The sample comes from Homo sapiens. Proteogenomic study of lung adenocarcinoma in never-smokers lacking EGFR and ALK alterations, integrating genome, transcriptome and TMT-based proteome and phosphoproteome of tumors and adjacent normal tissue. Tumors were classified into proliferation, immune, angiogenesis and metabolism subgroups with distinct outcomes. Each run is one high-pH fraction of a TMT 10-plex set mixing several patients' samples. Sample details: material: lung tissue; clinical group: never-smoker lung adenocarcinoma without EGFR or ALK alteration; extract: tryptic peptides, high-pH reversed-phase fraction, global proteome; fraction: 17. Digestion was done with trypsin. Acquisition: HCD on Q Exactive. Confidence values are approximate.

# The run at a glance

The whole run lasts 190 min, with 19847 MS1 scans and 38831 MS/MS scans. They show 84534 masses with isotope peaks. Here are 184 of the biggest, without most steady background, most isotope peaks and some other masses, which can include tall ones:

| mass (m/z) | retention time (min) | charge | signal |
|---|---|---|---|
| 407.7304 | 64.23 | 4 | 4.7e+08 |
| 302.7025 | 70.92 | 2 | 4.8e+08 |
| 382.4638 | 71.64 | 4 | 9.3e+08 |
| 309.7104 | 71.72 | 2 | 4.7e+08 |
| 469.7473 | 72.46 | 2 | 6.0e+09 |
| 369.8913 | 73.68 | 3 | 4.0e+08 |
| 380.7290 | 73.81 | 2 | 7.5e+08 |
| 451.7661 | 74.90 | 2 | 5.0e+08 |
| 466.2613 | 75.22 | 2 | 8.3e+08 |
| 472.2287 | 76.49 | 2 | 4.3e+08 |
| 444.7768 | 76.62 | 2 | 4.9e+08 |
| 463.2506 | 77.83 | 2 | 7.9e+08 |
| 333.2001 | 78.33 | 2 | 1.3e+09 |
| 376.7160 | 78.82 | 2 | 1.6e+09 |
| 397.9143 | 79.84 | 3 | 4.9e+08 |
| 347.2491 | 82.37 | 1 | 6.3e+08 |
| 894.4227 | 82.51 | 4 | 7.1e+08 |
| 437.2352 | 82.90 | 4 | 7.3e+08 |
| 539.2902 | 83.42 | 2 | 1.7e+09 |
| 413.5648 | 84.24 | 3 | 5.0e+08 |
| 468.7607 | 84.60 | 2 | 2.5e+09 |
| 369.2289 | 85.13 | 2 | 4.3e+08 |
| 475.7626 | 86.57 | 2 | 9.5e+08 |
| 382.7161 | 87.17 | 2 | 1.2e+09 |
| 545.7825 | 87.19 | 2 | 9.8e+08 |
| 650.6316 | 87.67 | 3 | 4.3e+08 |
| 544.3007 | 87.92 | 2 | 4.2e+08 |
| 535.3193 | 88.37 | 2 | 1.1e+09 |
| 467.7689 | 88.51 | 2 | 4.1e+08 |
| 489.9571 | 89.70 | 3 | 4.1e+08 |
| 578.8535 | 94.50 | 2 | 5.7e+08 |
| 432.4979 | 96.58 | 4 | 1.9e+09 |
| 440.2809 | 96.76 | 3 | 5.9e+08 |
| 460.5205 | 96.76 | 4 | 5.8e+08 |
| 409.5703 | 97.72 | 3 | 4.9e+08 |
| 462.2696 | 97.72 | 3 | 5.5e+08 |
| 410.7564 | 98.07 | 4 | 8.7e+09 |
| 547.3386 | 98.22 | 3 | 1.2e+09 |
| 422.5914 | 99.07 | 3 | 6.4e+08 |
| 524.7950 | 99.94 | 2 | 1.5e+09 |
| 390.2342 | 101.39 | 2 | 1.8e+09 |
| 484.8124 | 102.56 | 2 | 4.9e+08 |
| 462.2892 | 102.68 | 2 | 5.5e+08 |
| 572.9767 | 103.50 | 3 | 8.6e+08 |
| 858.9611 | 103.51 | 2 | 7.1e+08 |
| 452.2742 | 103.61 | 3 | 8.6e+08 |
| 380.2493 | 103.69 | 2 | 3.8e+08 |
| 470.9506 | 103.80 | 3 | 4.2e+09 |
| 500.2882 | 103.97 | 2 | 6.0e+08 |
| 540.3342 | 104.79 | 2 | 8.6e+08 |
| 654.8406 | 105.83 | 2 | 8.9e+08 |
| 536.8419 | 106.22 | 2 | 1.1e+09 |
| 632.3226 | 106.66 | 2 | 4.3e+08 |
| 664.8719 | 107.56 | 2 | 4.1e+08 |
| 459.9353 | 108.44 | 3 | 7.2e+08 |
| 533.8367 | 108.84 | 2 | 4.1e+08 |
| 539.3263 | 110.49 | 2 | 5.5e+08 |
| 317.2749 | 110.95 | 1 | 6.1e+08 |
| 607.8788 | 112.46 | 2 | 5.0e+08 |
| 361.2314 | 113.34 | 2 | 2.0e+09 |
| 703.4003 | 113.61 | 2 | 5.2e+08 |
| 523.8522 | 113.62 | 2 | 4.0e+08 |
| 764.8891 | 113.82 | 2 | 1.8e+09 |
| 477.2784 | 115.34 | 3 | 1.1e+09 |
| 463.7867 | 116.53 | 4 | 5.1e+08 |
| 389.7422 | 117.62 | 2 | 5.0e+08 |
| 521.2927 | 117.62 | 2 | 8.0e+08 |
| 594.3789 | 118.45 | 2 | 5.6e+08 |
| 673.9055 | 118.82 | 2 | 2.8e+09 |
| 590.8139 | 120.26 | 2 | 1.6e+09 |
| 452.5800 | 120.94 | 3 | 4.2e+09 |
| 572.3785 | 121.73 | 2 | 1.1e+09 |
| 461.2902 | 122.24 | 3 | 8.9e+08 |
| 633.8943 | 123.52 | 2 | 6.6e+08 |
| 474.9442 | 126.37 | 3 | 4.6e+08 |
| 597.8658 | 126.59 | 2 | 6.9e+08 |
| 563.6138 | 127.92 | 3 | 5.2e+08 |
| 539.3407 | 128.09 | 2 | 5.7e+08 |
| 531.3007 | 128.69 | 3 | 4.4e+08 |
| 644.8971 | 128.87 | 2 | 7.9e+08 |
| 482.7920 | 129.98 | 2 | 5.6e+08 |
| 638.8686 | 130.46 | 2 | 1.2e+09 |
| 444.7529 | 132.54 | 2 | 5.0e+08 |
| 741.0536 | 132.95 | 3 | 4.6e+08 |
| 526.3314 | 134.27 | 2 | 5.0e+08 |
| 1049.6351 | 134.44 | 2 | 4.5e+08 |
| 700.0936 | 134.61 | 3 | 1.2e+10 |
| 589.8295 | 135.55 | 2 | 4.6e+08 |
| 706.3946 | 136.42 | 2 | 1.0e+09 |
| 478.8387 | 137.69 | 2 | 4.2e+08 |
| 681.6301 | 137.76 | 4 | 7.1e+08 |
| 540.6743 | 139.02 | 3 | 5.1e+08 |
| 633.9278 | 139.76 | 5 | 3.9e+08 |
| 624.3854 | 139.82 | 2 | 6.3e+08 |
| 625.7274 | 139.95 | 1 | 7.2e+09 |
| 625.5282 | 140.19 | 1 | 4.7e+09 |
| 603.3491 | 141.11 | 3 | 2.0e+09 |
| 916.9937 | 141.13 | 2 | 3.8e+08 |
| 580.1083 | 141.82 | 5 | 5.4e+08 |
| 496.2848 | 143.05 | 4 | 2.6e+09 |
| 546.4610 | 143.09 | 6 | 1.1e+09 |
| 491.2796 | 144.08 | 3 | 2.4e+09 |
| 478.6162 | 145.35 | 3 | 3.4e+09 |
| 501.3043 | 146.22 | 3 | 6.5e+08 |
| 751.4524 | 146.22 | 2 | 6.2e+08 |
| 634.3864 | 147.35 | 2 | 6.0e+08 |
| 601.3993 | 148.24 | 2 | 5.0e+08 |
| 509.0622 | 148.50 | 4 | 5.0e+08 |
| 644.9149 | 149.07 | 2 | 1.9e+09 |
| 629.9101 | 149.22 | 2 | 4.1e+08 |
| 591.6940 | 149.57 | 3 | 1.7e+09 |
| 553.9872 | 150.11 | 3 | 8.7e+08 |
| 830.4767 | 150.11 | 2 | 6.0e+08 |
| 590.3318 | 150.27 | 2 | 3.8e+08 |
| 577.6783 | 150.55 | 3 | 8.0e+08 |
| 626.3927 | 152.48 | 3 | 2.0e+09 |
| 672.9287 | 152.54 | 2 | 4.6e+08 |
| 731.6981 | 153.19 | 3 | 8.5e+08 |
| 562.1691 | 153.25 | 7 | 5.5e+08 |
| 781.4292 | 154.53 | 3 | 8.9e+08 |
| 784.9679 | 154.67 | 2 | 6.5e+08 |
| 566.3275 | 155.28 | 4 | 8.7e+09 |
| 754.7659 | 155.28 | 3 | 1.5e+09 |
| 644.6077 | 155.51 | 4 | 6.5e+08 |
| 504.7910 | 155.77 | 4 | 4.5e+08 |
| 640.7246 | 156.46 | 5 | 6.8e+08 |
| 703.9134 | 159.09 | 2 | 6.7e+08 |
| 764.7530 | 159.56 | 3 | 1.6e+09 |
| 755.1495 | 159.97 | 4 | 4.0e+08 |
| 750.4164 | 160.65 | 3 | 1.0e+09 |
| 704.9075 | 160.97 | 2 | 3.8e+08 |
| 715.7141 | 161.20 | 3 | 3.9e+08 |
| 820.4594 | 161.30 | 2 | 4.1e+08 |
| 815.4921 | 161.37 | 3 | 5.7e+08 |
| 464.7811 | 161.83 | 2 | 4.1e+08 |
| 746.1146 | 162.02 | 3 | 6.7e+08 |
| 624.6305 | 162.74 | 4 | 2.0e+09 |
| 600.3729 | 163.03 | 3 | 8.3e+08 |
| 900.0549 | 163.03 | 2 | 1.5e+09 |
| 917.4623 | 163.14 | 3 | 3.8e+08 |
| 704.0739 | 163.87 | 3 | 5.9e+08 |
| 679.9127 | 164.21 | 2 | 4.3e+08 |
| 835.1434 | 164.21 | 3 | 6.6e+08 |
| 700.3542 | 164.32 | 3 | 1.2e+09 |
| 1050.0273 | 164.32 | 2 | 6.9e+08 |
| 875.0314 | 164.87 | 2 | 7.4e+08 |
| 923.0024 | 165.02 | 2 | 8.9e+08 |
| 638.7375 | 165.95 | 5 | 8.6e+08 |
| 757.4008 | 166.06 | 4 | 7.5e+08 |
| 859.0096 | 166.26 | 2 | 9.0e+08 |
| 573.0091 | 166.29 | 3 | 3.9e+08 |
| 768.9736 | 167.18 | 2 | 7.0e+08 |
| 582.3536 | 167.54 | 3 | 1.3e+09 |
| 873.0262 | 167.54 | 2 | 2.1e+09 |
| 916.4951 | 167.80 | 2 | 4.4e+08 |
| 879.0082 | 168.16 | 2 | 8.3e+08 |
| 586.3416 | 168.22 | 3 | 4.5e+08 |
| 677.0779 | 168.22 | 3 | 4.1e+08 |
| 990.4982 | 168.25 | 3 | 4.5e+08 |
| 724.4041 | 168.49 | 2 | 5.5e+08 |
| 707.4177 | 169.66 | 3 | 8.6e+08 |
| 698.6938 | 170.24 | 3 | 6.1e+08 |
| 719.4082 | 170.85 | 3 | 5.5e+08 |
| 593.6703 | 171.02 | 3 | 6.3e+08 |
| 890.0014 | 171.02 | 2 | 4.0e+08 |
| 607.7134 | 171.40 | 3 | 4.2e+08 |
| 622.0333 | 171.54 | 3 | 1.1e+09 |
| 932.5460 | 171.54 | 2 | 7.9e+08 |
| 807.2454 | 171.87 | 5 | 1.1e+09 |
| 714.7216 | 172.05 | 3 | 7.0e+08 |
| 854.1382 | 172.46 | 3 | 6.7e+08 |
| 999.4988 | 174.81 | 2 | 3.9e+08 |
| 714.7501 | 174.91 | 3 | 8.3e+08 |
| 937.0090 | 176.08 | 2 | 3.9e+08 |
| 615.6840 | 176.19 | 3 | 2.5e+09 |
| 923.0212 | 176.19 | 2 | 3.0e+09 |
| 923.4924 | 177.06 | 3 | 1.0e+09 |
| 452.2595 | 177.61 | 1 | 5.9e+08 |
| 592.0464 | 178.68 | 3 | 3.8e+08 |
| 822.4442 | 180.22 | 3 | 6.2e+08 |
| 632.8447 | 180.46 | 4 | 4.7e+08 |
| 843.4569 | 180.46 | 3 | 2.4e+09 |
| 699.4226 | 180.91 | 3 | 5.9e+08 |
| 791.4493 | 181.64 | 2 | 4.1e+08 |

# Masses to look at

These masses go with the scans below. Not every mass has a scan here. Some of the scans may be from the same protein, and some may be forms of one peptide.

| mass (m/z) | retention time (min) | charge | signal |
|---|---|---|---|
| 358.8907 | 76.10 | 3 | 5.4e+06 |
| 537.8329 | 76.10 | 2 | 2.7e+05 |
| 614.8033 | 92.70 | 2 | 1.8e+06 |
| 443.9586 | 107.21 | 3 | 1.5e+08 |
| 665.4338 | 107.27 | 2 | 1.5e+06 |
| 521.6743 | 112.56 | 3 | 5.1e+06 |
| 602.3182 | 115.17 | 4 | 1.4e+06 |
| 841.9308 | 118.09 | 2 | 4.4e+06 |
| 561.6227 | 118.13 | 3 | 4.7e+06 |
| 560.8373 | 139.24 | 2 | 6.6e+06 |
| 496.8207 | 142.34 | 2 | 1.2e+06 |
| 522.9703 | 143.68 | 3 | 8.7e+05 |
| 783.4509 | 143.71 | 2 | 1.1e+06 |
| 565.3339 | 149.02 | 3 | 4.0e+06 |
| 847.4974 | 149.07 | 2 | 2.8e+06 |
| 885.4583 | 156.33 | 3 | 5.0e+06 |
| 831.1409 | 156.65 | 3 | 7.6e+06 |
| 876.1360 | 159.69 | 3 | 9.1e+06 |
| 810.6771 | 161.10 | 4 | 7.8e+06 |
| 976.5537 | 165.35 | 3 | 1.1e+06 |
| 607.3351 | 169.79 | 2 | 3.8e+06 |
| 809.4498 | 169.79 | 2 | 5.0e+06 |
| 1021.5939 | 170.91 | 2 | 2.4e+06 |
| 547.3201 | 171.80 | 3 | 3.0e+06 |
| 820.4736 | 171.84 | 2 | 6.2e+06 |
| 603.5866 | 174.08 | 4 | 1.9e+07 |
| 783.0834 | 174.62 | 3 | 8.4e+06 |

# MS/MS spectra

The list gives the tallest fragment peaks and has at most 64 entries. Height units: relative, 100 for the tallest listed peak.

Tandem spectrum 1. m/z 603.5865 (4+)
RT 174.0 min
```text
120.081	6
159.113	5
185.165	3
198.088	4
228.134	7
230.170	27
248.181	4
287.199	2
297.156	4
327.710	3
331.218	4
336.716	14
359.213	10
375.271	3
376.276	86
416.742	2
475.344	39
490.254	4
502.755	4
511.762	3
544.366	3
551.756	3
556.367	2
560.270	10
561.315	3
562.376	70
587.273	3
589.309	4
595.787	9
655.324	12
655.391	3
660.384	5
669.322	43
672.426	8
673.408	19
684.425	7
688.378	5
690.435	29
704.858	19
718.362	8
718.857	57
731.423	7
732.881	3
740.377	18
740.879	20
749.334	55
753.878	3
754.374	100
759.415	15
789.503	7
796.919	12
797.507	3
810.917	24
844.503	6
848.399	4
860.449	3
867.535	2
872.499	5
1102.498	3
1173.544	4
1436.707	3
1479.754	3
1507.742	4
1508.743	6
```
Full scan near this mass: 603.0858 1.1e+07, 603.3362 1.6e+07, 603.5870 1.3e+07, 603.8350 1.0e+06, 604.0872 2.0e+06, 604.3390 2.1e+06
Fragment annotation: y1 = 376.276, y2 = 475.344, y3 = 562.376, y4 = 690.435, y5 = 789.503, b1 = 359.213, b2 = 490.254, b5 = 749.334, b6 = 848.399, b7++ = 502.755, b8++ = 560.270, b9++ = 595.787, b10++ = 669.322, b11 = 1436.707, b11++ = 718.857, b12 = 1507.742, b12++ = 754.374, b13++ = 810.917, b14++ = 860.449, y3-H2O = 544.366, y4-H2O = 672.426, y4-NH3 = 673.408, y4-H2O++ = 336.716, b8-NH3 = 1102.498, b8-NH3++ = 551.756, b9-NH3 = 1173.544, b9-NH3++ = 587.273, a1 = 331.218, a12 = 1479.754, int. VQ = 228.134, immonium F = 120.081, tag ion = 230.170, b12 M+1 = 1508.743
Shortlist:
1. [TMT6plex]-EMSGDVRDAFVAIVQSVK[TMT6plex] picked at isotope +2 (99%)
From: Annexin A6 (ANXA6, P08133)

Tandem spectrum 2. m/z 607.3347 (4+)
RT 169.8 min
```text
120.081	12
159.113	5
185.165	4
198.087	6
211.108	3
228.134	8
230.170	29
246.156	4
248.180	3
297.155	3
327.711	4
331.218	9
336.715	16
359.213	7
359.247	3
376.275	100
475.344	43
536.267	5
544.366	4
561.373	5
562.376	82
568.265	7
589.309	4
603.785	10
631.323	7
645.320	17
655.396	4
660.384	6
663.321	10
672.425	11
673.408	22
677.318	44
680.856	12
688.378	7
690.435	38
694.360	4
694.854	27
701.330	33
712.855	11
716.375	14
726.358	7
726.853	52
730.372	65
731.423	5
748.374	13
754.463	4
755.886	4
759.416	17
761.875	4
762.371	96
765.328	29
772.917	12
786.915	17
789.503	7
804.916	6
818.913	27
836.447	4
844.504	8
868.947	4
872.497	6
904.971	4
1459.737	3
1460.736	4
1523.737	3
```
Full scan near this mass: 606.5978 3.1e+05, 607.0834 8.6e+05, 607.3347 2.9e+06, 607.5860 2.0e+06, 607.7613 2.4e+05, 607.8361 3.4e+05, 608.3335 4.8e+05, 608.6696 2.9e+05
Fragment annotation: y1 = 376.275, y2 = 475.344, y3 = 562.376, y4 = 690.435, y5 = 789.503, b1 = 359.213, b5 = 765.328, b8++ = 568.265, b9++ = 603.785, b10++ = 677.318, b11++ = 726.853, b12 = 1523.737, b12++ = 762.371, b13++ = 818.913, y1-NH3 = 359.247, y3-H2O = 544.366, y4-H2O = 672.425, y4-NH3 = 673.408, y4-H2O++ = 336.715, b5-CH4SO = 701.330, b12-CH4SO = 1459.737, a1 = 331.218, int. VQ = 228.134, immonium F = 120.081, tag ion = 230.170, b12-CH4SO M+1 = 1460.736
Shortlist:
1. [TMT6plex]-EM[Oxidation]SGDVRDAFVAIVQSVK[TMT6plex] picked at isotope +1 (99%)
From: Annexin A6 (ANXA6, P08133)

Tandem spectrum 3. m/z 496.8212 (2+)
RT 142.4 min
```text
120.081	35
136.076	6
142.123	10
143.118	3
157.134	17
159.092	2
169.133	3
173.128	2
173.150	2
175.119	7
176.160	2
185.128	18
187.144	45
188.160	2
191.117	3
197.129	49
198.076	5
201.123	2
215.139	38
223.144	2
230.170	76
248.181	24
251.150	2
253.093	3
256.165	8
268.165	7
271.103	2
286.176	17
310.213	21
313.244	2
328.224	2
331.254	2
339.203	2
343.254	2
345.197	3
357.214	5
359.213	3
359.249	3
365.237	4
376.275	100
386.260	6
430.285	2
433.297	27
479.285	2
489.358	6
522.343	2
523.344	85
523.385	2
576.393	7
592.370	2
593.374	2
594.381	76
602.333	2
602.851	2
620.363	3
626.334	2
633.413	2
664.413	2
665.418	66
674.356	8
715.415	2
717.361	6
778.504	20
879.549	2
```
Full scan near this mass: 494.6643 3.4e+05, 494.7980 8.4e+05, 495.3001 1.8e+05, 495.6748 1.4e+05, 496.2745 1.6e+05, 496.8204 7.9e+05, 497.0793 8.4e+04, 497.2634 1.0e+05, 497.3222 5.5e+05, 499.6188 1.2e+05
Fragment annotation: y1 = 376.275, y2 = 523.344, y3 = 594.381, y4 = 665.418, y5 = 778.504, y6 = 879.549, b2 = 215.139, b3 = 328.224, y1-NH3 = 359.249, b2-H2O = 197.129, b3-H2O = 310.213, a2 = 187.144, int. LA-CO = 157.134, int. LA = 185.128, int. LAA = 256.165, int. TLA-H2O = 268.165, int. TLA = 286.176, int. TLAA = 357.214, immonium F = 120.081, tag ion = 230.170
Shortlist:
1. ITLAAFK[TMT6plex] (99%)
From: Ubiquitin carboxyl-terminal hydrolase 47 (USP47, Q96K76) (or a close relative)

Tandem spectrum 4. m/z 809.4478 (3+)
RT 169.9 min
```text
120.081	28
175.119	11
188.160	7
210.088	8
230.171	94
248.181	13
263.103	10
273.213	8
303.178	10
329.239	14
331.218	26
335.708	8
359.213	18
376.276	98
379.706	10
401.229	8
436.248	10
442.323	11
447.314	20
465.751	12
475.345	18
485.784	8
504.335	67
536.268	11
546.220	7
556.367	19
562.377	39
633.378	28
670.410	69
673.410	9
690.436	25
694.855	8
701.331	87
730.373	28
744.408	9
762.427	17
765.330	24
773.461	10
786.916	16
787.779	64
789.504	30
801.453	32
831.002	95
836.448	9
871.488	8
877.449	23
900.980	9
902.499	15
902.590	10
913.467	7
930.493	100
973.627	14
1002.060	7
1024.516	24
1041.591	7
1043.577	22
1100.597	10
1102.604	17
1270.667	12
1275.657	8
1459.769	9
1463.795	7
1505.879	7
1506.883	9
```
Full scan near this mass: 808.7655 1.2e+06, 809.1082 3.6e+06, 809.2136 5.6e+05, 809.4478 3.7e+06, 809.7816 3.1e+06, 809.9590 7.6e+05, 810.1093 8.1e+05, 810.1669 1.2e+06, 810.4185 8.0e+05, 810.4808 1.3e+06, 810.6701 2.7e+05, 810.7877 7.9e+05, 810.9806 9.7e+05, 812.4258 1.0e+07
Fragment annotation: y1 = 376.276, y2 = 475.345, y3 = 562.377, y4 = 690.436, y5 = 789.504, y6 = 902.590, y7 = 973.627, y13++ = 831.002, b1 = 359.213, b5 = 765.330, y4-NH3 = 673.410, b5-CH4SO = 701.331, a1 = 331.218, p-CH4SO+++ = 787.779, immonium F = 120.081, tag ion = 230.171
Shortlist:
1. [TMT6plex]-EM[Oxidation]SGDVRDAFVAIVQSVK[TMT6plex] picked at isotope +1 (99%)
From: Annexin A6 (ANXA6, P08133)

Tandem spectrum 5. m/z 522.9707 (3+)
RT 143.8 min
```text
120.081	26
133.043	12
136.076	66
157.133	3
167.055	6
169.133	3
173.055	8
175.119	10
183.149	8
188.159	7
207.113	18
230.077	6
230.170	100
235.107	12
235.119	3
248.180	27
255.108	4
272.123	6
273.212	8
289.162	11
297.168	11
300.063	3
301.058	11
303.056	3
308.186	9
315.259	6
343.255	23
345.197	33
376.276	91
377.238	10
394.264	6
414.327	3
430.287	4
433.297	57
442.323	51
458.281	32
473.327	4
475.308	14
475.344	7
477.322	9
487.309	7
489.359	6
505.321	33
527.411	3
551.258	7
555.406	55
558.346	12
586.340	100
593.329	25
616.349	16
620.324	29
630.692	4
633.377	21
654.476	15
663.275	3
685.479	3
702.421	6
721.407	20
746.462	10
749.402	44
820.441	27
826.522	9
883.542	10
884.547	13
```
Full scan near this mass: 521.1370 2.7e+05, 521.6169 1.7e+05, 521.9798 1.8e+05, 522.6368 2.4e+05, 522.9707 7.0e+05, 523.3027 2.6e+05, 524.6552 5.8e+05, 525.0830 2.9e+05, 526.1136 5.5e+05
Fragment annotation: y1 = 376.276, y2 = 505.321, y3 = 633.377, y4 = 746.462, b1 = 345.197, b2 = 458.281, b3 = 586.340, b4 = 749.402, b5 = 820.441, y2-H2O = 487.309, y3-NH3 = 616.349, y3-H2O++ = 308.186, a2 = 430.287, a3 = 558.346, a4 = 721.407, int. YA-CO = 207.113, int. YA = 235.107, immonium Y = 136.076, tag ion = 230.170
Shortlist:
1. [TMT6plex]-DLQYALQEK[TMT6plex] picked at isotope +1 (99%)
From: Isoform Beta of cGMP-dependent protein kinase 1 (PRKG1, Q13976-2)

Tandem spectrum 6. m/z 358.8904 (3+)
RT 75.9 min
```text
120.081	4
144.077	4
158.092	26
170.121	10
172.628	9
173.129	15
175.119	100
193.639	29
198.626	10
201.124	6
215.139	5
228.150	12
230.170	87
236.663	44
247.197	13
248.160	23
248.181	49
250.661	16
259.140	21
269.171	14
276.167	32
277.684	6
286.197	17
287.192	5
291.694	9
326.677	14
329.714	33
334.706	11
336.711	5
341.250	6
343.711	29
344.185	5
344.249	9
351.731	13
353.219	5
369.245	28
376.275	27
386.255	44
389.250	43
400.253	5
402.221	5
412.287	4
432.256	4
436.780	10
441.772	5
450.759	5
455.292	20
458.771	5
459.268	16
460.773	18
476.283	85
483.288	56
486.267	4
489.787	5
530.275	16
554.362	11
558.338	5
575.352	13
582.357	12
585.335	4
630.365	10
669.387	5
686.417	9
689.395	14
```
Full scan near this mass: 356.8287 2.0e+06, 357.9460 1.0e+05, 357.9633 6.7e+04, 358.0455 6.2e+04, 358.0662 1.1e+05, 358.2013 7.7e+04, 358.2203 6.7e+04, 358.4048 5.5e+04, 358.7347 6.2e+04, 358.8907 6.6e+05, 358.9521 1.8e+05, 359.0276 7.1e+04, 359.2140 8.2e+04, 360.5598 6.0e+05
Fragment annotation: y1 = 175.119, y2 = 276.167, y3 = 389.250, y4 = 476.283, y5 = 575.352, y6 = 689.395, b1++ = 193.639, b2++ = 250.661, b4 = 686.417, b4++ = 343.711, b5++ = 400.253, y1-NH3 = 158.092, y2-NH3 = 259.140, b2-NH3 = 483.288, b3-NH3 = 582.357, b4-NH3 = 669.387, b4-H2O++ = 334.706, b6-H2O++ = 441.772, p-NH3+++ = 353.219, int. SL-CO = 173.129, int. SL = 201.124, int. LT = 215.139, tag ion = 230.170
Shortlist:
1. [TMT6plex]-RNVSLTR (99%)
From: DENN domain-containing protein 4C (DENND4C, Q5VZ89)

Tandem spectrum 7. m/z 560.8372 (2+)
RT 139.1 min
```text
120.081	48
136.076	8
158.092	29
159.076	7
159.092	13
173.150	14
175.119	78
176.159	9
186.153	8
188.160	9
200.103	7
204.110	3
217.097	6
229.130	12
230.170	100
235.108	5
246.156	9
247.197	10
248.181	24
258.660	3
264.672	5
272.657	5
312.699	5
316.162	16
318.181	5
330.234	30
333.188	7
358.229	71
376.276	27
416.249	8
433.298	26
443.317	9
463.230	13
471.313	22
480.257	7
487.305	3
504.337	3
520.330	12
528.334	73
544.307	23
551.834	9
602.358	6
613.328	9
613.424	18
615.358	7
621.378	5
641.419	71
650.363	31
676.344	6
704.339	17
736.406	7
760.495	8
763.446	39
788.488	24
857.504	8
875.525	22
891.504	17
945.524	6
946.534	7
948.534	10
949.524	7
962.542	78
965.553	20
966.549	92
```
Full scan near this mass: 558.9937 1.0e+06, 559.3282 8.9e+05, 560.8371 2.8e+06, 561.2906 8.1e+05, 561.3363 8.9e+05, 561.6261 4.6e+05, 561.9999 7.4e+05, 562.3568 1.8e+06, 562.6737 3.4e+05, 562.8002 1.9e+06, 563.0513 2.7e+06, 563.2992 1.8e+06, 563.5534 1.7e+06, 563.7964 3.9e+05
Fragment annotation: y1 = 175.119, y2 = 246.156, y3 = 333.188, y4 = 480.257, y6 = 650.363, y7 = 763.446, b1 = 358.229, b2 = 471.313, b3 = 528.334, b4 = 641.419, b5 = 788.488, b6 = 875.525, y1-NH3 = 158.092, y2-NH3 = 229.130, y3-NH3 = 316.162, y4-NH3 = 463.230, b6-H2O = 857.504, a1 = 330.234, a2 = 443.317, a4 = 613.424, a5 = 760.495, p-H2O++ = 551.834, int. SA = 159.076, int. FS-H2O = 217.097, int. FS = 235.108, int. GIF = 318.181, immonium F = 120.081, tag ion = 230.170
Shortlist:
1. [TMT6plex]-QIGIFSAR (99%)
From: CD177 antigen (CD177, Q8N6Q3)

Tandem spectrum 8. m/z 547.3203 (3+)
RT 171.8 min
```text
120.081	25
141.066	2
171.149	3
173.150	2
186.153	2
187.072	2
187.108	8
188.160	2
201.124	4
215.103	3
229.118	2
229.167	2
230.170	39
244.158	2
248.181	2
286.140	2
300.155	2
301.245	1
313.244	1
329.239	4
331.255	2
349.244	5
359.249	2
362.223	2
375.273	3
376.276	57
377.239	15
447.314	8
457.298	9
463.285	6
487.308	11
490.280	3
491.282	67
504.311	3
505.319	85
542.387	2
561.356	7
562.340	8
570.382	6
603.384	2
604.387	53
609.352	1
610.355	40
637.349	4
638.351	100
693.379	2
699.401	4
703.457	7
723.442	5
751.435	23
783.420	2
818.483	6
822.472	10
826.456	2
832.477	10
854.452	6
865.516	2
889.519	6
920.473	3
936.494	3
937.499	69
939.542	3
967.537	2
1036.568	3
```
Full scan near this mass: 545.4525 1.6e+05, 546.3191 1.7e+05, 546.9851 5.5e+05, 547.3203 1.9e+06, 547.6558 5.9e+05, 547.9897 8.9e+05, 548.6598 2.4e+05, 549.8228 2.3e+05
Fragment annotation: y1 = 376.276, y2 = 505.319, y3 = 604.387, y4 = 703.457, y5 = 818.483, y6 = 889.519, b1 = 377.239, b2 = 491.282, b3 = 638.351, b4 = 751.435, b5 = 822.472, b6 = 937.499, b7 = 1036.568, y1-NH3 = 359.249, y2-H2O = 487.308, y2-H2O++ = 244.158, b6-NH3 = 920.473, a1 = 349.244, a2 = 463.285, a3 = 610.355, a4 = 723.442, int. AD = 187.072, int. DV-CO = 187.108, int. VE-CO = 201.124, int. DV = 215.103, int. VE = 229.118, int. ADV = 286.140, int. IAD = 300.155, immonium F = 120.081, tag ion = 230.170
Shortlist:
1. [TMT6plex]-FNFIADVVEK[TMT6plex] (99%)
From: Serine protease HTRA3 (HTRA3, P83110)

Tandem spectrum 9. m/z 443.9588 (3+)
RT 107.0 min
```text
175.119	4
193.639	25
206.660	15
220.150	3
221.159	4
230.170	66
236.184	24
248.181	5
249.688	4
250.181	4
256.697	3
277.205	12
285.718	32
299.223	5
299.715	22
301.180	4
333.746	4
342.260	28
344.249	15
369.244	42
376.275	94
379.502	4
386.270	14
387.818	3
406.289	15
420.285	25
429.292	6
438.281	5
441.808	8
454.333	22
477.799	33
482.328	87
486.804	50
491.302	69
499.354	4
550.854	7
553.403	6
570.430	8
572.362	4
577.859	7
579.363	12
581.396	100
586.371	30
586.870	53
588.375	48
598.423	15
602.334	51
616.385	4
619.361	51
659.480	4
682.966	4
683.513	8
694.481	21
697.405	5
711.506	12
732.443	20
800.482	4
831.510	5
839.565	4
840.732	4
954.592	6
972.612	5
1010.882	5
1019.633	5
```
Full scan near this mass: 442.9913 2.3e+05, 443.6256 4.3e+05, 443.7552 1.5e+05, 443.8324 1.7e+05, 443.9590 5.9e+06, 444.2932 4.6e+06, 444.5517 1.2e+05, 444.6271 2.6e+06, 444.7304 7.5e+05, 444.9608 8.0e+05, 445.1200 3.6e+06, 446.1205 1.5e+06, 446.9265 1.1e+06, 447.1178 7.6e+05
Fragment annotation: y1 = 376.275, y2 = 491.302, y3 = 619.361, y4 = 732.443, y5 = 831.510, b1 = 386.270, b1++ = 193.639, b2 = 499.354, b2++ = 250.181, b3 = 598.423, b3++ = 299.715, b4 = 711.506, b5 = 839.565, b5++ = 420.285, b6 = 954.592, b6++ = 477.799, y3-NH3 = 602.334, y3-H2O++ = 301.180, b2-NH3 = 482.328, b3-NH3 = 581.396, b4-NH3 = 694.481, a3 = 570.430, a4 = 683.513, p-NH3+++ = 438.281, tag ion = 230.170
Shortlist:
1. [TMT6plex]-RLVIQDK[TMT6plex] (99%)
From: Large ribosomal subunit protein uL18 (RPL5, P46777)

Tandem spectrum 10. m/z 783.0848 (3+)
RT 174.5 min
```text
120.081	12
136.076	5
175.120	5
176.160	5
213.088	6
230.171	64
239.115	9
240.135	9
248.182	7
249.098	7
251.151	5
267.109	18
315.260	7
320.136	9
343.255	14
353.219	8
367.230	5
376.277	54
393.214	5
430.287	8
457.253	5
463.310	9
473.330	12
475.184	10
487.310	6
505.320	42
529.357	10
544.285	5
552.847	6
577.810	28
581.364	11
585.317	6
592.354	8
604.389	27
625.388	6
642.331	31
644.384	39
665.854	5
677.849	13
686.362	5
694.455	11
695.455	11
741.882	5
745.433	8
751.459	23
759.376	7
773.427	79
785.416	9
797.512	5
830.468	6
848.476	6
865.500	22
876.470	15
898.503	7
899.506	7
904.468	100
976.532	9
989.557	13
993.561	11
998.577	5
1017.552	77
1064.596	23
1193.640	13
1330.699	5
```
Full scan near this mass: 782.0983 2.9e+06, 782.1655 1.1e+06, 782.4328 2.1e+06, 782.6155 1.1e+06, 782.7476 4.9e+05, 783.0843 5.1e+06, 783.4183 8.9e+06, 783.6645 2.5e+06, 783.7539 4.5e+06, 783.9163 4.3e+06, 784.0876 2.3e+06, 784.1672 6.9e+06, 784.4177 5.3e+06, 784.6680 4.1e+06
Fragment annotation: y1 = 376.277, y2 = 505.320, y3 = 604.389, y4 = 751.459, y5 = 865.500, y6 = 993.561, y7 = 1064.596, y8 = 1193.640, y9 = 1330.699, y9++ = 665.854, b1 = 343.255, b2 = 430.287, b3 = 529.357, b4 = 644.384, b5 = 773.427, b6 = 904.468, b7 = 1017.552, b8++ = 577.810, b9++ = 642.331, b10++ = 677.849, b11++ = 741.882, y2-H2O = 487.310, y4-H2O++ = 367.230, y5-NH3 = 848.476, y6-NH3 = 976.532, a1 = 315.260, a5 = 745.433, a6 = 876.470, a7 = 989.557, int. HE-CO = 239.115, int. HE-H2O = 249.098, int. IH = 251.151, int. HE = 267.109, int. VDEM = 475.184, immonium F = 120.081, tag ion = 230.171
Shortlist:
1. [TMT6plex]-LSVDEMIHEAQNFVEK[TMT6plex] (99%)
From: Fer-1-like protein 6 (FER1L6, Q2WGJ9)

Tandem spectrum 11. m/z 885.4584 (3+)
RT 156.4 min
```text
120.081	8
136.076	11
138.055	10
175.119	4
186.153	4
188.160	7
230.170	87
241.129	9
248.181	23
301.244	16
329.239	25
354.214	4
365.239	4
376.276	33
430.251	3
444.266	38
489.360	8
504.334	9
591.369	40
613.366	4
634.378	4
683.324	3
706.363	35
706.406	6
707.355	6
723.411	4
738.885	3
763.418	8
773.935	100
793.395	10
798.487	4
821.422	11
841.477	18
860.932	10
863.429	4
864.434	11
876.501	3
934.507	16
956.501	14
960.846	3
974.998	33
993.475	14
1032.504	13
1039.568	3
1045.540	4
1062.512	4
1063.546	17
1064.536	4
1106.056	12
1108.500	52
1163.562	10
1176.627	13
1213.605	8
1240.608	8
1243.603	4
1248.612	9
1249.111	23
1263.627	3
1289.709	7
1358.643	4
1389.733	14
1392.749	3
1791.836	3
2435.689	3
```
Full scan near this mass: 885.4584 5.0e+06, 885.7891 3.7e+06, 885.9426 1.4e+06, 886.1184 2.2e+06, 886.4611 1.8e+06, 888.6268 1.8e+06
Fragment annotation: y1 = 376.276, y2 = 504.334, y3 = 591.369, y5 = 821.422, y6 = 934.507, y7 = 1063.546, y8 = 1176.627, y9 = 1289.709, y10++ = 723.411, y11++ = 773.935, y17++ = 1106.056, y18++ = 1163.562, b1 = 329.239, b2 = 444.266, b4 = 706.363, b5 = 793.395, b6 = 864.434, b7 = 993.475, b8 = 1108.500, b10++ = 683.324, b13++ = 860.932, b15++ = 974.998, b16++ = 1032.504, y7-H2O = 1045.540, a1 = 301.244, immonium F = 120.081, tag ion = 230.170
Shortlist:
1. [TMT6plex]-VDFDSAEDTRLIELDDSQK[TMT6plex] (99%)
From: DENN domain-containing protein 4C (DENND4C, Q5VZ89)

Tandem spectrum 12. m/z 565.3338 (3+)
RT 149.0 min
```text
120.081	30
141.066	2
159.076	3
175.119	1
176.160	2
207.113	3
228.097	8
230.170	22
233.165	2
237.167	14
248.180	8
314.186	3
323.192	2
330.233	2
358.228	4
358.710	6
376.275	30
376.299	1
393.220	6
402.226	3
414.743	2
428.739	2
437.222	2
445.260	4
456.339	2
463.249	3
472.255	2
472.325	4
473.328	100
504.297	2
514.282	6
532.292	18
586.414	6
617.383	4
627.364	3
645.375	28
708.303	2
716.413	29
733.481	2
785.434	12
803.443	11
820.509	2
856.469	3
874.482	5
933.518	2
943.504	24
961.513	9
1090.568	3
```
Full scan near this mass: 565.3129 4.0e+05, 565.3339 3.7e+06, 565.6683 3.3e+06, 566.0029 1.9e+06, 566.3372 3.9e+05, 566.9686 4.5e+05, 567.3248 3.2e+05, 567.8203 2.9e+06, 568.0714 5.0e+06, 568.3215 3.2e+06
Fragment annotation: y1 = 376.275, y2 = 473.328, y2++ = 237.167, y3 = 586.414, y4 = 733.481, y5 = 820.509, b1 = 358.228, b2 = 445.260, b3 = 532.292, b4 = 645.375, b5 = 716.413, b6 = 803.443, b7 = 874.482, b8 = 961.513, b3-H2O = 514.282, b4-H2O = 627.364, b6-H2O = 785.434, b7-H2O = 856.469, b8-H2O = 943.504, b9-H2O = 1090.568, a1 = 330.233, a3 = 504.297, a4 = 617.383, a8 = 933.518, int. AS-H2O = 141.066, int. AS = 159.076, immonium F = 120.081, tag ion = 230.170
Shortlist:
1. [TMT6plex]-QSSLASASFLPK[TMT6plex] (99%)
From: WD repeat domain phosphoinositide-interacting protein 3 (WDR45B, Q5MNZ6)

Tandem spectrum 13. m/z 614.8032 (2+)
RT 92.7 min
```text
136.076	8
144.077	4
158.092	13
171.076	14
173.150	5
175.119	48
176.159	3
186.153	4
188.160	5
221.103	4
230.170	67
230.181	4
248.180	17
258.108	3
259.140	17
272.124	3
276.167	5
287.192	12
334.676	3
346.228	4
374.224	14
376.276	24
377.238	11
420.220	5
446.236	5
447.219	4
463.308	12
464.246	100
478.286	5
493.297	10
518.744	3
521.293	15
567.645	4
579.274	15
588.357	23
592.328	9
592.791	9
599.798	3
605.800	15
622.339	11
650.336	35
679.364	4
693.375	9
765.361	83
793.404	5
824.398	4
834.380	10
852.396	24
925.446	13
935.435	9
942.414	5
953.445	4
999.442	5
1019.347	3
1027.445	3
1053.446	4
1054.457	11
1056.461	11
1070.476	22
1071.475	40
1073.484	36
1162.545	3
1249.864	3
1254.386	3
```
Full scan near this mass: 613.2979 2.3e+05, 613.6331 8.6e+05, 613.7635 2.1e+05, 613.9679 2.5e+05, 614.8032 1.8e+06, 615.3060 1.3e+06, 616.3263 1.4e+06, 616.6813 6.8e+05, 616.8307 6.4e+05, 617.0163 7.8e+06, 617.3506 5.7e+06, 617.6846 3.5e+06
Fragment annotation: y1 = 175.119, y2 = 276.167, y4 = 464.246, y5 = 579.274, y8 = 942.414, b1 = 287.192, b2 = 374.224, b3 = 521.293, b4 = 650.336, b5 = 765.361, b6 = 852.396, b7 = 953.445, y1-NH3 = 158.092, y2-NH3 = 259.140, y4-H2O = 446.236, y4-NH3 = 447.219, b6-H2O = 834.380, b7-H2O = 935.435, a2 = 346.228, a3 = 493.297, a4 = 622.339, a6 = 824.398, a7 = 925.446, p-H2O++ = 605.800, tag ion = 230.170
Shortlist:
1. [TMT6plex]-GSFEDSTTR (99%)
From: Isoform Beta of cGMP-dependent protein kinase 1 (PRKG1, Q13976-2) (or a close relative)

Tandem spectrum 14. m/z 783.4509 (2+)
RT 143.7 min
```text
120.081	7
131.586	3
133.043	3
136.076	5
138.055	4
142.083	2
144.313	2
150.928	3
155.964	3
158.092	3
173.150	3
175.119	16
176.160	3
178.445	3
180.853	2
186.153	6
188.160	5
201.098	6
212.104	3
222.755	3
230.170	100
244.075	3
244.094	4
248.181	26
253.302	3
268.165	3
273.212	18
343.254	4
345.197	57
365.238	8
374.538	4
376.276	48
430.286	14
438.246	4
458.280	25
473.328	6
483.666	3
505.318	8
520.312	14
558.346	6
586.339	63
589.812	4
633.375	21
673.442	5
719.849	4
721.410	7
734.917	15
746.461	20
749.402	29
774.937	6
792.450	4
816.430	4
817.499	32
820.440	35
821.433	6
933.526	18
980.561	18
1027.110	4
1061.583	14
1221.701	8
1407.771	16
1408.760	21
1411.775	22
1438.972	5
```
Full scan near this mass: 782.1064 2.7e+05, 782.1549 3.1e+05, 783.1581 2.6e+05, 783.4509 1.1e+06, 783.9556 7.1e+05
Fragment annotation: y1 = 376.276, y2 = 505.318, y3 = 633.375, y4 = 746.461, y5 = 817.499, y6 = 980.561, y8 = 1221.701, b1 = 345.197, b2 = 458.280, b3 = 586.339, b4 = 749.402, b5 = 820.440, b6 = 933.526, b7 = 1061.583, a2 = 430.286, a3 = 558.346, a4 = 721.410, a5 = 792.450, p-NH3++ = 774.937, immonium Y = 136.076, tag ion = 230.170
Shortlist:
1. [TMT6plex]-DLQYALQEK[TMT6plex] (99%)
From: Isoform Beta of cGMP-dependent protein kinase 1 (PRKG1, Q13976-2)

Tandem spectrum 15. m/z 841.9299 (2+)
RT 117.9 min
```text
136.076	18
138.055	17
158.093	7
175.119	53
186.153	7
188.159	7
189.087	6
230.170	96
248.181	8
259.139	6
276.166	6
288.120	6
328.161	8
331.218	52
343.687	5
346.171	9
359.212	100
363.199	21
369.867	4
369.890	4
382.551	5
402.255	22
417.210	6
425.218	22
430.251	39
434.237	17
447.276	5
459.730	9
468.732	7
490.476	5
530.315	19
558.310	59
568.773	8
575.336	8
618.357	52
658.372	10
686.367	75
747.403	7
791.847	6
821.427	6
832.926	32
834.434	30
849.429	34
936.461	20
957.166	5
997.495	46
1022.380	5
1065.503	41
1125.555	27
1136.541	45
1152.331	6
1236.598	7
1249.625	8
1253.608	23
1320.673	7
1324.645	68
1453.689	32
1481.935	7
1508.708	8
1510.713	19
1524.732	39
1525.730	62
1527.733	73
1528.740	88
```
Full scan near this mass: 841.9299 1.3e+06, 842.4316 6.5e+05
Fragment annotation: y1 = 175.119, y2 = 276.166, y3 = 363.199, y4 = 434.237, y6 = 618.357, y7 = 747.403, y8 = 834.434, y9 = 997.495, y10 = 1125.555, y11 = 1253.608, y12 = 1324.645, b1 = 359.212, b2 = 430.251, b3 = 558.310, b4 = 686.367, b5 = 849.429, b6 = 936.461, b7 = 1065.503, b8 = 1136.541, b9 = 1249.625, b10 = 1320.673, y1-NH3 = 158.093, y2-NH3 = 259.139, y3-NH3 = 346.171, y4-NH3 = 417.210, y11-NH3 = 1236.598, a1 = 331.218, a2 = 402.255, a3 = 530.315, a4 = 658.372, p-H2O++ = 832.926, int. ST = 189.087, int. SEA = 288.120, int. AQQ = 328.161, immonium Y = 136.076, tag ion = 230.170
Shortlist:
1. [TMT6plex]-EAQQYSEALASTR (99%)
From: Golgi-associated plant pathogenesis-related protein 1 (GLIPR2, Q9H4G4)

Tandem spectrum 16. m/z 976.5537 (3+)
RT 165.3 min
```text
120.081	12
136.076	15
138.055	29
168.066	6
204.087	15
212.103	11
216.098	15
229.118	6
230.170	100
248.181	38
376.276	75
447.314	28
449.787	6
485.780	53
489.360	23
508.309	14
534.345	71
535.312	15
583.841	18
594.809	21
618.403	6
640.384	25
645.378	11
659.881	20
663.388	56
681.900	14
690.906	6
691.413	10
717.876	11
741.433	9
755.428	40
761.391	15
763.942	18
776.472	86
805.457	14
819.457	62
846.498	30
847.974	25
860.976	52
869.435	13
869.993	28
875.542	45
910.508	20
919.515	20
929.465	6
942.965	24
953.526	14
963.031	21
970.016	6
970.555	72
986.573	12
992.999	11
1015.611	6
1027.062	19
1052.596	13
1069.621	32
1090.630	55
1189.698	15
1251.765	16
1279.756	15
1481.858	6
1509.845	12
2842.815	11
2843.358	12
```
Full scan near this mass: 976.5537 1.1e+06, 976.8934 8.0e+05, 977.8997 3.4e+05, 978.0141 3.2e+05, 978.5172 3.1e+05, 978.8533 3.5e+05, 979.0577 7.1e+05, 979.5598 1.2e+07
Fragment annotation: y1 = 376.276, y2 = 447.314, y3 = 534.345, y4 = 663.388, y5 = 776.472, y6 = 875.542, y8 = 1090.630, y9 = 1189.698, b7 = 970.555, b7++ = 485.780, b8 = 1069.621, b8++ = 535.312, b9++ = 583.841, b10 = 1279.756, b10++ = 640.384, b11++ = 690.906, b12 = 1509.845, b12++ = 755.428, b13++ = 819.457, b15++ = 919.515, b16++ = 963.031, b17++ = 1027.062, y4-H2O = 645.378, y7-NH3 = 986.573, b7-NH3 = 953.526, b8-NH3 = 1052.596, b11-H2O++ = 681.900, b14-H2O++ = 860.976, b15-H2O++ = 910.508, a10 = 1251.765, a12 = 1481.858, int. SQ = 216.098, tag ion = 230.170, b11++ M+1 = 691.413
Shortlist:
1. [TMT6plex]-VALRGEDVPLTEQTVSQVLQ[Deamidated]SAK[TMT6plex] (99%)
From: Coatomer subunit zeta-1 (COPZ1, P61923)

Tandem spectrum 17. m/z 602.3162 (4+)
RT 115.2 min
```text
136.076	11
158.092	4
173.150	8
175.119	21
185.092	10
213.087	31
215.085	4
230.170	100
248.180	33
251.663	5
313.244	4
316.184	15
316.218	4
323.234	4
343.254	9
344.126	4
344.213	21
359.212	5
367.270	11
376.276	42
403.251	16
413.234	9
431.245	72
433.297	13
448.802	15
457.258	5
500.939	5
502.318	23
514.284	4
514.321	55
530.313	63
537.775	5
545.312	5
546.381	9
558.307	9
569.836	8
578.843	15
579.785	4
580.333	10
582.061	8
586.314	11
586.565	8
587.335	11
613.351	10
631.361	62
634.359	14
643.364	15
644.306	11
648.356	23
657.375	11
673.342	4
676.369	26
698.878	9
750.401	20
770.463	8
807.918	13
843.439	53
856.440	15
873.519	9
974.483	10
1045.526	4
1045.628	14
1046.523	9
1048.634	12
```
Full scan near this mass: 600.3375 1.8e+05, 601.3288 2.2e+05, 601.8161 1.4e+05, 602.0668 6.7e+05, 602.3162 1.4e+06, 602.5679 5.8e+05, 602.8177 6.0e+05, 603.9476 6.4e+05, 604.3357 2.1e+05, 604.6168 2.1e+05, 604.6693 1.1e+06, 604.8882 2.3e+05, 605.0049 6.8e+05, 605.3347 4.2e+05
Fragment annotation: y1 = 376.276, y2++ = 367.270, y3++ = 448.802, y4++ = 514.321, y5++ = 578.843, y6++ = 643.364, b1 = 344.213, b2 = 431.245, b3 = 530.313, b4 = 631.361, b6 = 843.439, b7 = 974.483, y5-H2O++ = 569.836, y6-H2O++ = 634.359, b2-H2O = 413.234, b4-H2O = 613.351, a1 = 316.218, a2 = 403.251, a3 = 502.318, p-CH4SO++++ = 586.314, int. PD-CO = 185.092, int. PD = 213.087, int. PDM = 344.126, immonium Y = 136.076, tag ion = 230.170, p-CH4SO++++ M+1 = 586.565
Shortlist:
1. [TMT6plex]-NSVTPDMM[Oxidation]EEMYK[TMT6plex]K[TMT6plex] (90%)
2. [TMT6plex]-NSVTPDM[Oxidation]MEEMYK[TMT6plex]K[TMT6plex] (10%)
From: Large ribosomal subunit protein uL18 (RPL5, P46777)

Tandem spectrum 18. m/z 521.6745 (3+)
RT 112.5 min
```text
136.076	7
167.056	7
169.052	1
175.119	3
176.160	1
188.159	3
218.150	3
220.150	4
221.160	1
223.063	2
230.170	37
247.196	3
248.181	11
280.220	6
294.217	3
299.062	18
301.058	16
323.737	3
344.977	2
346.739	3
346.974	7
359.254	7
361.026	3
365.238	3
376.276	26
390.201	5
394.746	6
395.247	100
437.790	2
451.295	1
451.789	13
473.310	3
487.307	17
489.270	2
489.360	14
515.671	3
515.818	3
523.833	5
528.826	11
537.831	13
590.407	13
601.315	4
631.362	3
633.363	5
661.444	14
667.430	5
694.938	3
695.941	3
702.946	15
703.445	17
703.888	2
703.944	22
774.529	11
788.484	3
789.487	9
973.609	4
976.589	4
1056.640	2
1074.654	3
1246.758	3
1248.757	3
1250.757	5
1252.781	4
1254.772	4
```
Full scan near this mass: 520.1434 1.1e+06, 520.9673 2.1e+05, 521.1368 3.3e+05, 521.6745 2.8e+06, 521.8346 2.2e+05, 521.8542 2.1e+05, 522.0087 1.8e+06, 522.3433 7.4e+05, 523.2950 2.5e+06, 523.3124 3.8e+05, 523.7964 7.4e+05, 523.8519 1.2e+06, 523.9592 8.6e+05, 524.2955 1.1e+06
Fragment annotation: y1 = 376.276, y2 = 489.360, y3 = 590.407, y4 = 661.444, y5 = 774.529, y7 = 976.589, b1++ = 294.217, b3 = 789.487, b3++ = 395.247, b4++ = 451.789, b5 = 973.609, b5++ = 487.307, b6 = 1074.654, b6++ = 537.831, b6-H2O = 1056.640, b6-H2O++ = 528.826, p-H2O+++ = 515.671, tag ion = 230.170
Shortlist:
1. [TMT6plex]-K[TMT6plex]SDIATIK[TMT6plex] (99%)
From: Serine protease HTRA3 (HTRA3, P83110)

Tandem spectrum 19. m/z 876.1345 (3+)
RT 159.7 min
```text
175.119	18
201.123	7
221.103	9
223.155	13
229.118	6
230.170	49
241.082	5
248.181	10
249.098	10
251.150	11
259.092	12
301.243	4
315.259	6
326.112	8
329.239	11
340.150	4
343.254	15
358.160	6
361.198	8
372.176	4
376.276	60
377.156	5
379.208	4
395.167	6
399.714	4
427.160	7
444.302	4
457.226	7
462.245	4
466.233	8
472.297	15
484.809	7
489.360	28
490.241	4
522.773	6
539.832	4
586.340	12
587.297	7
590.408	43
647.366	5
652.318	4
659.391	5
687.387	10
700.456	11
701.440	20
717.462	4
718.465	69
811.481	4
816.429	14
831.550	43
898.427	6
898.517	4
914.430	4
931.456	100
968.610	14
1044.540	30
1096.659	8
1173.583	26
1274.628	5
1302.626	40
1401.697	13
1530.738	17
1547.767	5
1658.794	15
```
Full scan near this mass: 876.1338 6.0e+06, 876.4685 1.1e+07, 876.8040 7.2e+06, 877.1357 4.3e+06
Fragment annotation: y1 = 376.276, y2 = 489.360, y3 = 590.408, y4 = 718.465, y5 = 831.550, y6 = 968.610, y6++ = 484.809, y7 = 1096.659, b1 = 343.254, b2 = 472.297, b3 = 586.340, b4 = 687.387, b5 = 816.429, b6 = 931.456, b7 = 1044.540, b8 = 1173.583, b9 = 1302.626, b10 = 1401.697, b11 = 1530.738, b12 = 1658.794, b13++ = 898.427, y4-H2O = 700.456, y4-NH3 = 701.440, y7-H2O++ = 539.832, b6-NH3 = 914.430, a1 = 315.259, a2 = 444.302, a4 = 659.391, a9 = 1274.628, int. DI-CO = 201.123, int. HI-CO = 223.155, int. DI = 229.118, int. EE-H2O = 241.082, int. HI = 251.150, int. EE = 259.092, int. EDI-H2O = 340.150, int. EDI = 358.160, int. IEE = 372.176, int. EQH-H2O = 377.156, int. QHI = 379.208, int. EQH = 395.167, tag ion = 230.170
Shortlist:
1. [TMT6plex]-LENTEDIEEVEQHIQTIK[TMT6plex] (99%)
From: Lysosomal cobalamin transport escort protein LMBD1 (LMBRD1, Q9NUN5)

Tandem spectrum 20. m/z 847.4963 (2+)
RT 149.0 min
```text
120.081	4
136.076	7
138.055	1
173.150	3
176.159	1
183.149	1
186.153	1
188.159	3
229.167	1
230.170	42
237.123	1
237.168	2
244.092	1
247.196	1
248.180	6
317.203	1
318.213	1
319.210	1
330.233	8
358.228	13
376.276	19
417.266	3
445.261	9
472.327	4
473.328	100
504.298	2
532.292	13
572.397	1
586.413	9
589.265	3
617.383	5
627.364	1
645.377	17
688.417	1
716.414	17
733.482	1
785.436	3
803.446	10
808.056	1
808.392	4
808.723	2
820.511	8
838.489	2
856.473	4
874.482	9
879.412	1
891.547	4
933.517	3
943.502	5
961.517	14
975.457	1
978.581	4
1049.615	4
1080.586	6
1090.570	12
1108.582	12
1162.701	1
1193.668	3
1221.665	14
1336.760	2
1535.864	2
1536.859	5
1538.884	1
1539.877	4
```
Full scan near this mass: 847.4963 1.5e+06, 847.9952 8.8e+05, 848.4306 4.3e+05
The same neutral mass as scan 12, at another charge and at about the same time. The peaks in common include scan 12's b6, b7, b8, y1, y2, y3, y4 and y5.
Fragment annotation: y1 = 376.276, y2 = 473.328, y3 = 586.413, y4 = 733.482, y5 = 820.511, y6 = 891.547, y7 = 978.581, y8 = 1049.615, y9 = 1162.701, y11 = 1336.760, b1 = 358.228, b2 = 445.261, b3 = 532.292, b4 = 645.377, b5 = 716.414, b6 = 803.446, b7 = 874.482, b8 = 961.517, b9 = 1108.582, b10 = 1221.665, b4-H2O = 627.364, b6-H2O = 785.436, b7-H2O = 856.473, b8-H2O = 943.502, b9-H2O = 1090.570, a1 = 330.233, a2 = 417.266, a3 = 504.298, a4 = 617.383, a5 = 688.417, a8 = 933.517, a9 = 1080.586, a10 = 1193.668, p-H2O++ = 838.489, immonium F = 120.081, tag ion = 230.170
Shortlist:
1. [TMT6plex]-QSSLASASFLPK[TMT6plex] (99%)
From: WD repeat domain phosphoinositide-interacting protein 3 (WDR45B, Q5MNZ6)

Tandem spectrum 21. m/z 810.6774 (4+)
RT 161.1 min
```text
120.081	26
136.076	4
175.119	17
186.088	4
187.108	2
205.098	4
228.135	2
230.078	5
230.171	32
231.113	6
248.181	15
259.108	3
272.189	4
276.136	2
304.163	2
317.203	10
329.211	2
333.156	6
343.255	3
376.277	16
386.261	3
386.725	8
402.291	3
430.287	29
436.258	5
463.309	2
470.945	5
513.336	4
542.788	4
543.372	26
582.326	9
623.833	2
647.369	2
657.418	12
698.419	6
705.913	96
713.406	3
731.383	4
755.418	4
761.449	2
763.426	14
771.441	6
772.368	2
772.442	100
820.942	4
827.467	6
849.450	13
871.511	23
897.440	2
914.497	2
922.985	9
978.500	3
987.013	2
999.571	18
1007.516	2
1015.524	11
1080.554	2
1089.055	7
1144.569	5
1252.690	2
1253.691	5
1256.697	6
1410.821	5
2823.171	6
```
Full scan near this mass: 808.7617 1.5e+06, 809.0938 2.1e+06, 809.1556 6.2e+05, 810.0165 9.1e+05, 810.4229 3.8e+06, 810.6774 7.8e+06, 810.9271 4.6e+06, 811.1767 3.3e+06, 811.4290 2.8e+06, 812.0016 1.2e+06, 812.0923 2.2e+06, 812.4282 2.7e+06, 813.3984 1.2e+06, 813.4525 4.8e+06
Fragment annotation: y1 = 175.119, y2 = 304.163, b1 = 317.203, b2 = 430.287, b3 = 543.372, b4 = 657.418, b5 = 772.442, b6 = 871.511, b7 = 999.571, y6-CH4SO = 698.419, y7-CH4SO = 827.467, y10-CH4SO = 1410.821, b5-NH3 = 755.418, a2 = 402.291, int. GQ = 186.088, int. FG = 205.098, int. LN = 228.135, int. ND = 230.078, int. QF = 276.136, int. QFG = 333.156, int. PK[TMT6plex]EE = 713.406, immonium F = 120.081, tag ion = 230.171
Shortlist:
1. [TMT6plex]-SLLNDVQFGQFGDDPK[TMT6plex]EEVM[Oxidation]VLER (90%)
From: Cyclin-K (CCNK, O75909)

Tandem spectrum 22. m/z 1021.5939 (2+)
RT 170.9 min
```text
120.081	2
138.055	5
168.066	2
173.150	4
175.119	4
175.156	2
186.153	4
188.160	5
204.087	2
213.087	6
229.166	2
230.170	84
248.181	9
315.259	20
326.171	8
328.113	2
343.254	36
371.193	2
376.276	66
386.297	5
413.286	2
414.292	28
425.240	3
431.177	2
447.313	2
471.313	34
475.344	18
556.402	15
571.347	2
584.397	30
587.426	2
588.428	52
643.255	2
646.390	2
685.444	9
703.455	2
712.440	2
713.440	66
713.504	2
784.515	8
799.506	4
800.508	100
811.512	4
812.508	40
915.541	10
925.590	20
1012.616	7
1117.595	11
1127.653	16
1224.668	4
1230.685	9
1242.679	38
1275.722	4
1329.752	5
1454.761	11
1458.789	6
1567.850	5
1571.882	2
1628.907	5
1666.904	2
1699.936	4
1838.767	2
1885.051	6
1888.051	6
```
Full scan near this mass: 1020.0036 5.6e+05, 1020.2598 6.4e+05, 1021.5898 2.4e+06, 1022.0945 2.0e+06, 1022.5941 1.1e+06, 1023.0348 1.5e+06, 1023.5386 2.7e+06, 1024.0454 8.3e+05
Fragment annotation: y1 = 376.276, y2 = 475.344, y3 = 588.428, y4 = 703.455, y5 = 800.508, y6 = 915.541, y8 = 1117.595, y9 = 1230.685, y10 = 1329.752, y11 = 1458.789, y12 = 1571.882, y13 = 1628.907, y14 = 1699.936, b1 = 343.254, b2 = 414.292, b3 = 471.313, b4 = 584.397, b5 = 713.440, b6 = 812.508, b7 = 925.590, b8 = 1012.616, b9 = 1127.653, b10 = 1242.679, b12 = 1454.761, b13 = 1567.850, b14 = 1666.904, y4-H2O = 685.444, b10-H2O = 1224.668, a1 = 315.259, a2 = 386.297, a4 = 556.402, a6 = 784.515, int. DP = 213.087, int. PDL = 326.171, int. DDP = 328.113, int. AGLE = 371.193, int. PDLV = 425.240, int. LSDD = 431.177, tag ion = 230.170
Shortlist:
1. [TMT6plex]-LAGLEVLSDDPDLVK[TMT6plex] (99%)
From: Tudor domain-containing protein 7 (TDRD7, Q8NHU6)

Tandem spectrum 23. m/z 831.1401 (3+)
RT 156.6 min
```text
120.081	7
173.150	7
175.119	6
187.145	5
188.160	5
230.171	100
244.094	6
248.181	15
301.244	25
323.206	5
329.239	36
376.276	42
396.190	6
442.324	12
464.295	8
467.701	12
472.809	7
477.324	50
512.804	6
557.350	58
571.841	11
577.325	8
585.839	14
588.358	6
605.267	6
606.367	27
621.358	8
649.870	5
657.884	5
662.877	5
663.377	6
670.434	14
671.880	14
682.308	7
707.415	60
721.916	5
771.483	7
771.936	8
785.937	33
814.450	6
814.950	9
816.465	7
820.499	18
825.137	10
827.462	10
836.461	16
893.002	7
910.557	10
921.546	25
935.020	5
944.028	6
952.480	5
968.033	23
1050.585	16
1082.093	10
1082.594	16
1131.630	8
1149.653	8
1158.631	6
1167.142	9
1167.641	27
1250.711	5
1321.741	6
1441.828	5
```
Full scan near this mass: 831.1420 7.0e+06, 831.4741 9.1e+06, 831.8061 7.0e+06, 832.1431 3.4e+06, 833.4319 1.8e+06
Fragment annotation: y1 = 376.276, y2 = 477.324, y3 = 606.367, y4 = 707.415, y5 = 820.499, y6 = 921.546, y7 = 1050.585, y8 = 1149.653, y9 = 1250.711, y10 = 1321.741, y15++ = 968.033, y17++ = 1082.093, b1 = 329.239, b2 = 442.324, b3 = 557.350, b4 = 670.434, b5 = 771.483, b6++ = 464.295, b8++ = 585.839, b9++ = 621.358, b10++ = 671.880, b11 = 1441.828, b12++ = 785.937, b13++ = 836.461, b14++ = 893.002, y3-H2O = 588.358, b6-NH3 = 910.557, b7-NH3++ = 512.804, b8-NH3++ = 577.325, b10-H2O++ = 662.877, b13-H2O++ = 827.462, b15-NH3++ = 935.020, a1 = 301.244, p-H2O+++ = 825.137, int. NE = 244.094, tag ion = 230.171, b10-H2O++ M+1 = 663.377, y17++ M+1 = 1082.594
Shortlist:
1. [TMT6plex]-VIDLTRNEATVETLTETK[TMT6plex] (99%)
From: ATP-dependent RNA helicase DDX24 (DDX24, Q9GZR7)

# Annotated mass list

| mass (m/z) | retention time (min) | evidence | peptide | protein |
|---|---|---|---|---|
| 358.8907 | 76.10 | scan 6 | [TMT6plex]-RNVSLTR | DENND4C |
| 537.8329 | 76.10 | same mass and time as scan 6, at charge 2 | [TMT6plex]-RNVSLTR | DENND4C |
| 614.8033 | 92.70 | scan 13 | [TMT6plex]-GSFEDSTTR | PRKG1 (or a close relative) |
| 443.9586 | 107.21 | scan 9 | [TMT6plex]-RLVIQDK[TMT6plex] | RPL5 |
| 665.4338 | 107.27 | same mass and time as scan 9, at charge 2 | [TMT6plex]-RLVIQDK[TMT6plex] | RPL5 |
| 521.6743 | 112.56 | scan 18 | [TMT6plex]-K[TMT6plex]SDIATIK[TMT6plex] | HTRA3 |
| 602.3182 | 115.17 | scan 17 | [TMT6plex]-NSVTPDMM[Oxidation]EEMYK[TMT6plex]K[TMT6plex] (site uncertain) | RPL5 |
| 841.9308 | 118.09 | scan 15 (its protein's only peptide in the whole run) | [TMT6plex]-EAQQYSEALASTR | GLIPR2 (rests on one peptide) |
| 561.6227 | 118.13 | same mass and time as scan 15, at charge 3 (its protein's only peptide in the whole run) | [TMT6plex]-EAQQYSEALASTR | GLIPR2 (rests on one peptide) |
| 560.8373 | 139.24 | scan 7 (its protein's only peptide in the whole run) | [TMT6plex]-QIGIFSAR | CD177 (rests on one peptide) |
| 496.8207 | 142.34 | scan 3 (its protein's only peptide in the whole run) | ITLAAFK[TMT6plex] | USP47 (or a close relative) (rests on one peptide) |
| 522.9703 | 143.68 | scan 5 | [TMT6plex]-DLQYALQEK[TMT6plex] picked at isotope +1 | PRKG1 |
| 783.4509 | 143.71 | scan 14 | [TMT6plex]-DLQYALQEK[TMT6plex] | PRKG1 |
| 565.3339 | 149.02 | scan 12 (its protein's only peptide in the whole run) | [TMT6plex]-QSSLASASFLPK[TMT6plex] | WDR45B (rests on one peptide) |
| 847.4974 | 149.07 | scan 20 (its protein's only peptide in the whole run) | [TMT6plex]-QSSLASASFLPK[TMT6plex] | WDR45B (rests on one peptide) |
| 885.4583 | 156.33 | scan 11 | [TMT6plex]-VDFDSAEDTRLIELDDSQK[TMT6plex] | DENND4C |
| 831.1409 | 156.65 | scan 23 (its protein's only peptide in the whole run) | [TMT6plex]-VIDLTRNEATVETLTETK[TMT6plex] | DDX24 (rests on one peptide) |
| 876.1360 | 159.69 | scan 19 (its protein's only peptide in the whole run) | [TMT6plex]-LENTEDIEEVEQHIQTIK[TMT6plex] | LMBRD1 (rests on one peptide) |
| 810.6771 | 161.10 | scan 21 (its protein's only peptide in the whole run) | [TMT6plex]-SLLNDVQFGQFGDDPK[TMT6plex]EEVM[Oxidation]VLER | CCNK (rests on one peptide) |
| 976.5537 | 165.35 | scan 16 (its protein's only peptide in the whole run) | [TMT6plex]-VALRGEDVPLTEQTVSQVLQ[Deamidated]SAK[TMT6plex] | COPZ1 (rests on one peptide) |
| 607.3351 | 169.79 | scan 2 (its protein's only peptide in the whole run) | [TMT6plex]-EM[Oxidation]SGDVRDAFVAIVQSVK[TMT6plex] picked at isotope +1 | ANXA6 (rests on one peptide) |
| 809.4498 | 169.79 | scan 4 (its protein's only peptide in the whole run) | [TMT6plex]-EM[Oxidation]SGDVRDAFVAIVQSVK[TMT6plex] picked at isotope +1 | ANXA6 (rests on one peptide) |
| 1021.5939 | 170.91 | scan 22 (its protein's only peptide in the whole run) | [TMT6plex]-LAGLEVLSDDPDLVK[TMT6plex] | TDRD7 (rests on one peptide) |
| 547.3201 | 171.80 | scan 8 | [TMT6plex]-FNFIADVVEK[TMT6plex] | HTRA3 |
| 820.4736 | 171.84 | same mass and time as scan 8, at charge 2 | [TMT6plex]-FNFIADVVEK[TMT6plex] | HTRA3 |
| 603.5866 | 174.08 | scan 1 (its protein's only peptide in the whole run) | [TMT6plex]-EMSGDVRDAFVAIVQSVK[TMT6plex] picked at isotope +2 | ANXA6 (rests on one peptide) |
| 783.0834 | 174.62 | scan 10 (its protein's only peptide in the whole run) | [TMT6plex]-LSVDEMIHEAQNFVEK[TMT6plex] | FER1L6 (rests on one peptide) |

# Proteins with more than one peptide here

- Scans 5, 13 and 14: 2 peptides of Isoform Beta of cGMP-dependent protein kinase 1 (PRKG1, Q13976-2). These scans cover residues 6-14 and 469-477 of its 686 residues. 1 of the peptides could also come from a close relative.
- Scans 6 and 11: 2 peptides of DENN domain-containing protein 4C (DENND4C, Q5VZ89). These scans cover residues 664-682 and 1631-1637 of its 1909 residues.
- Scans 8 and 18: 2 peptides of Serine protease HTRA3 (HTRA3, P83110). These scans cover residues 140-149 and 225-232 of its 453 residues.
- Scans 9 and 17: 2 peptides of Large ribosomal subunit protein uL18 (RPL5, P46777). These scans cover residues 35-41 and 229-242 of its 297 residues.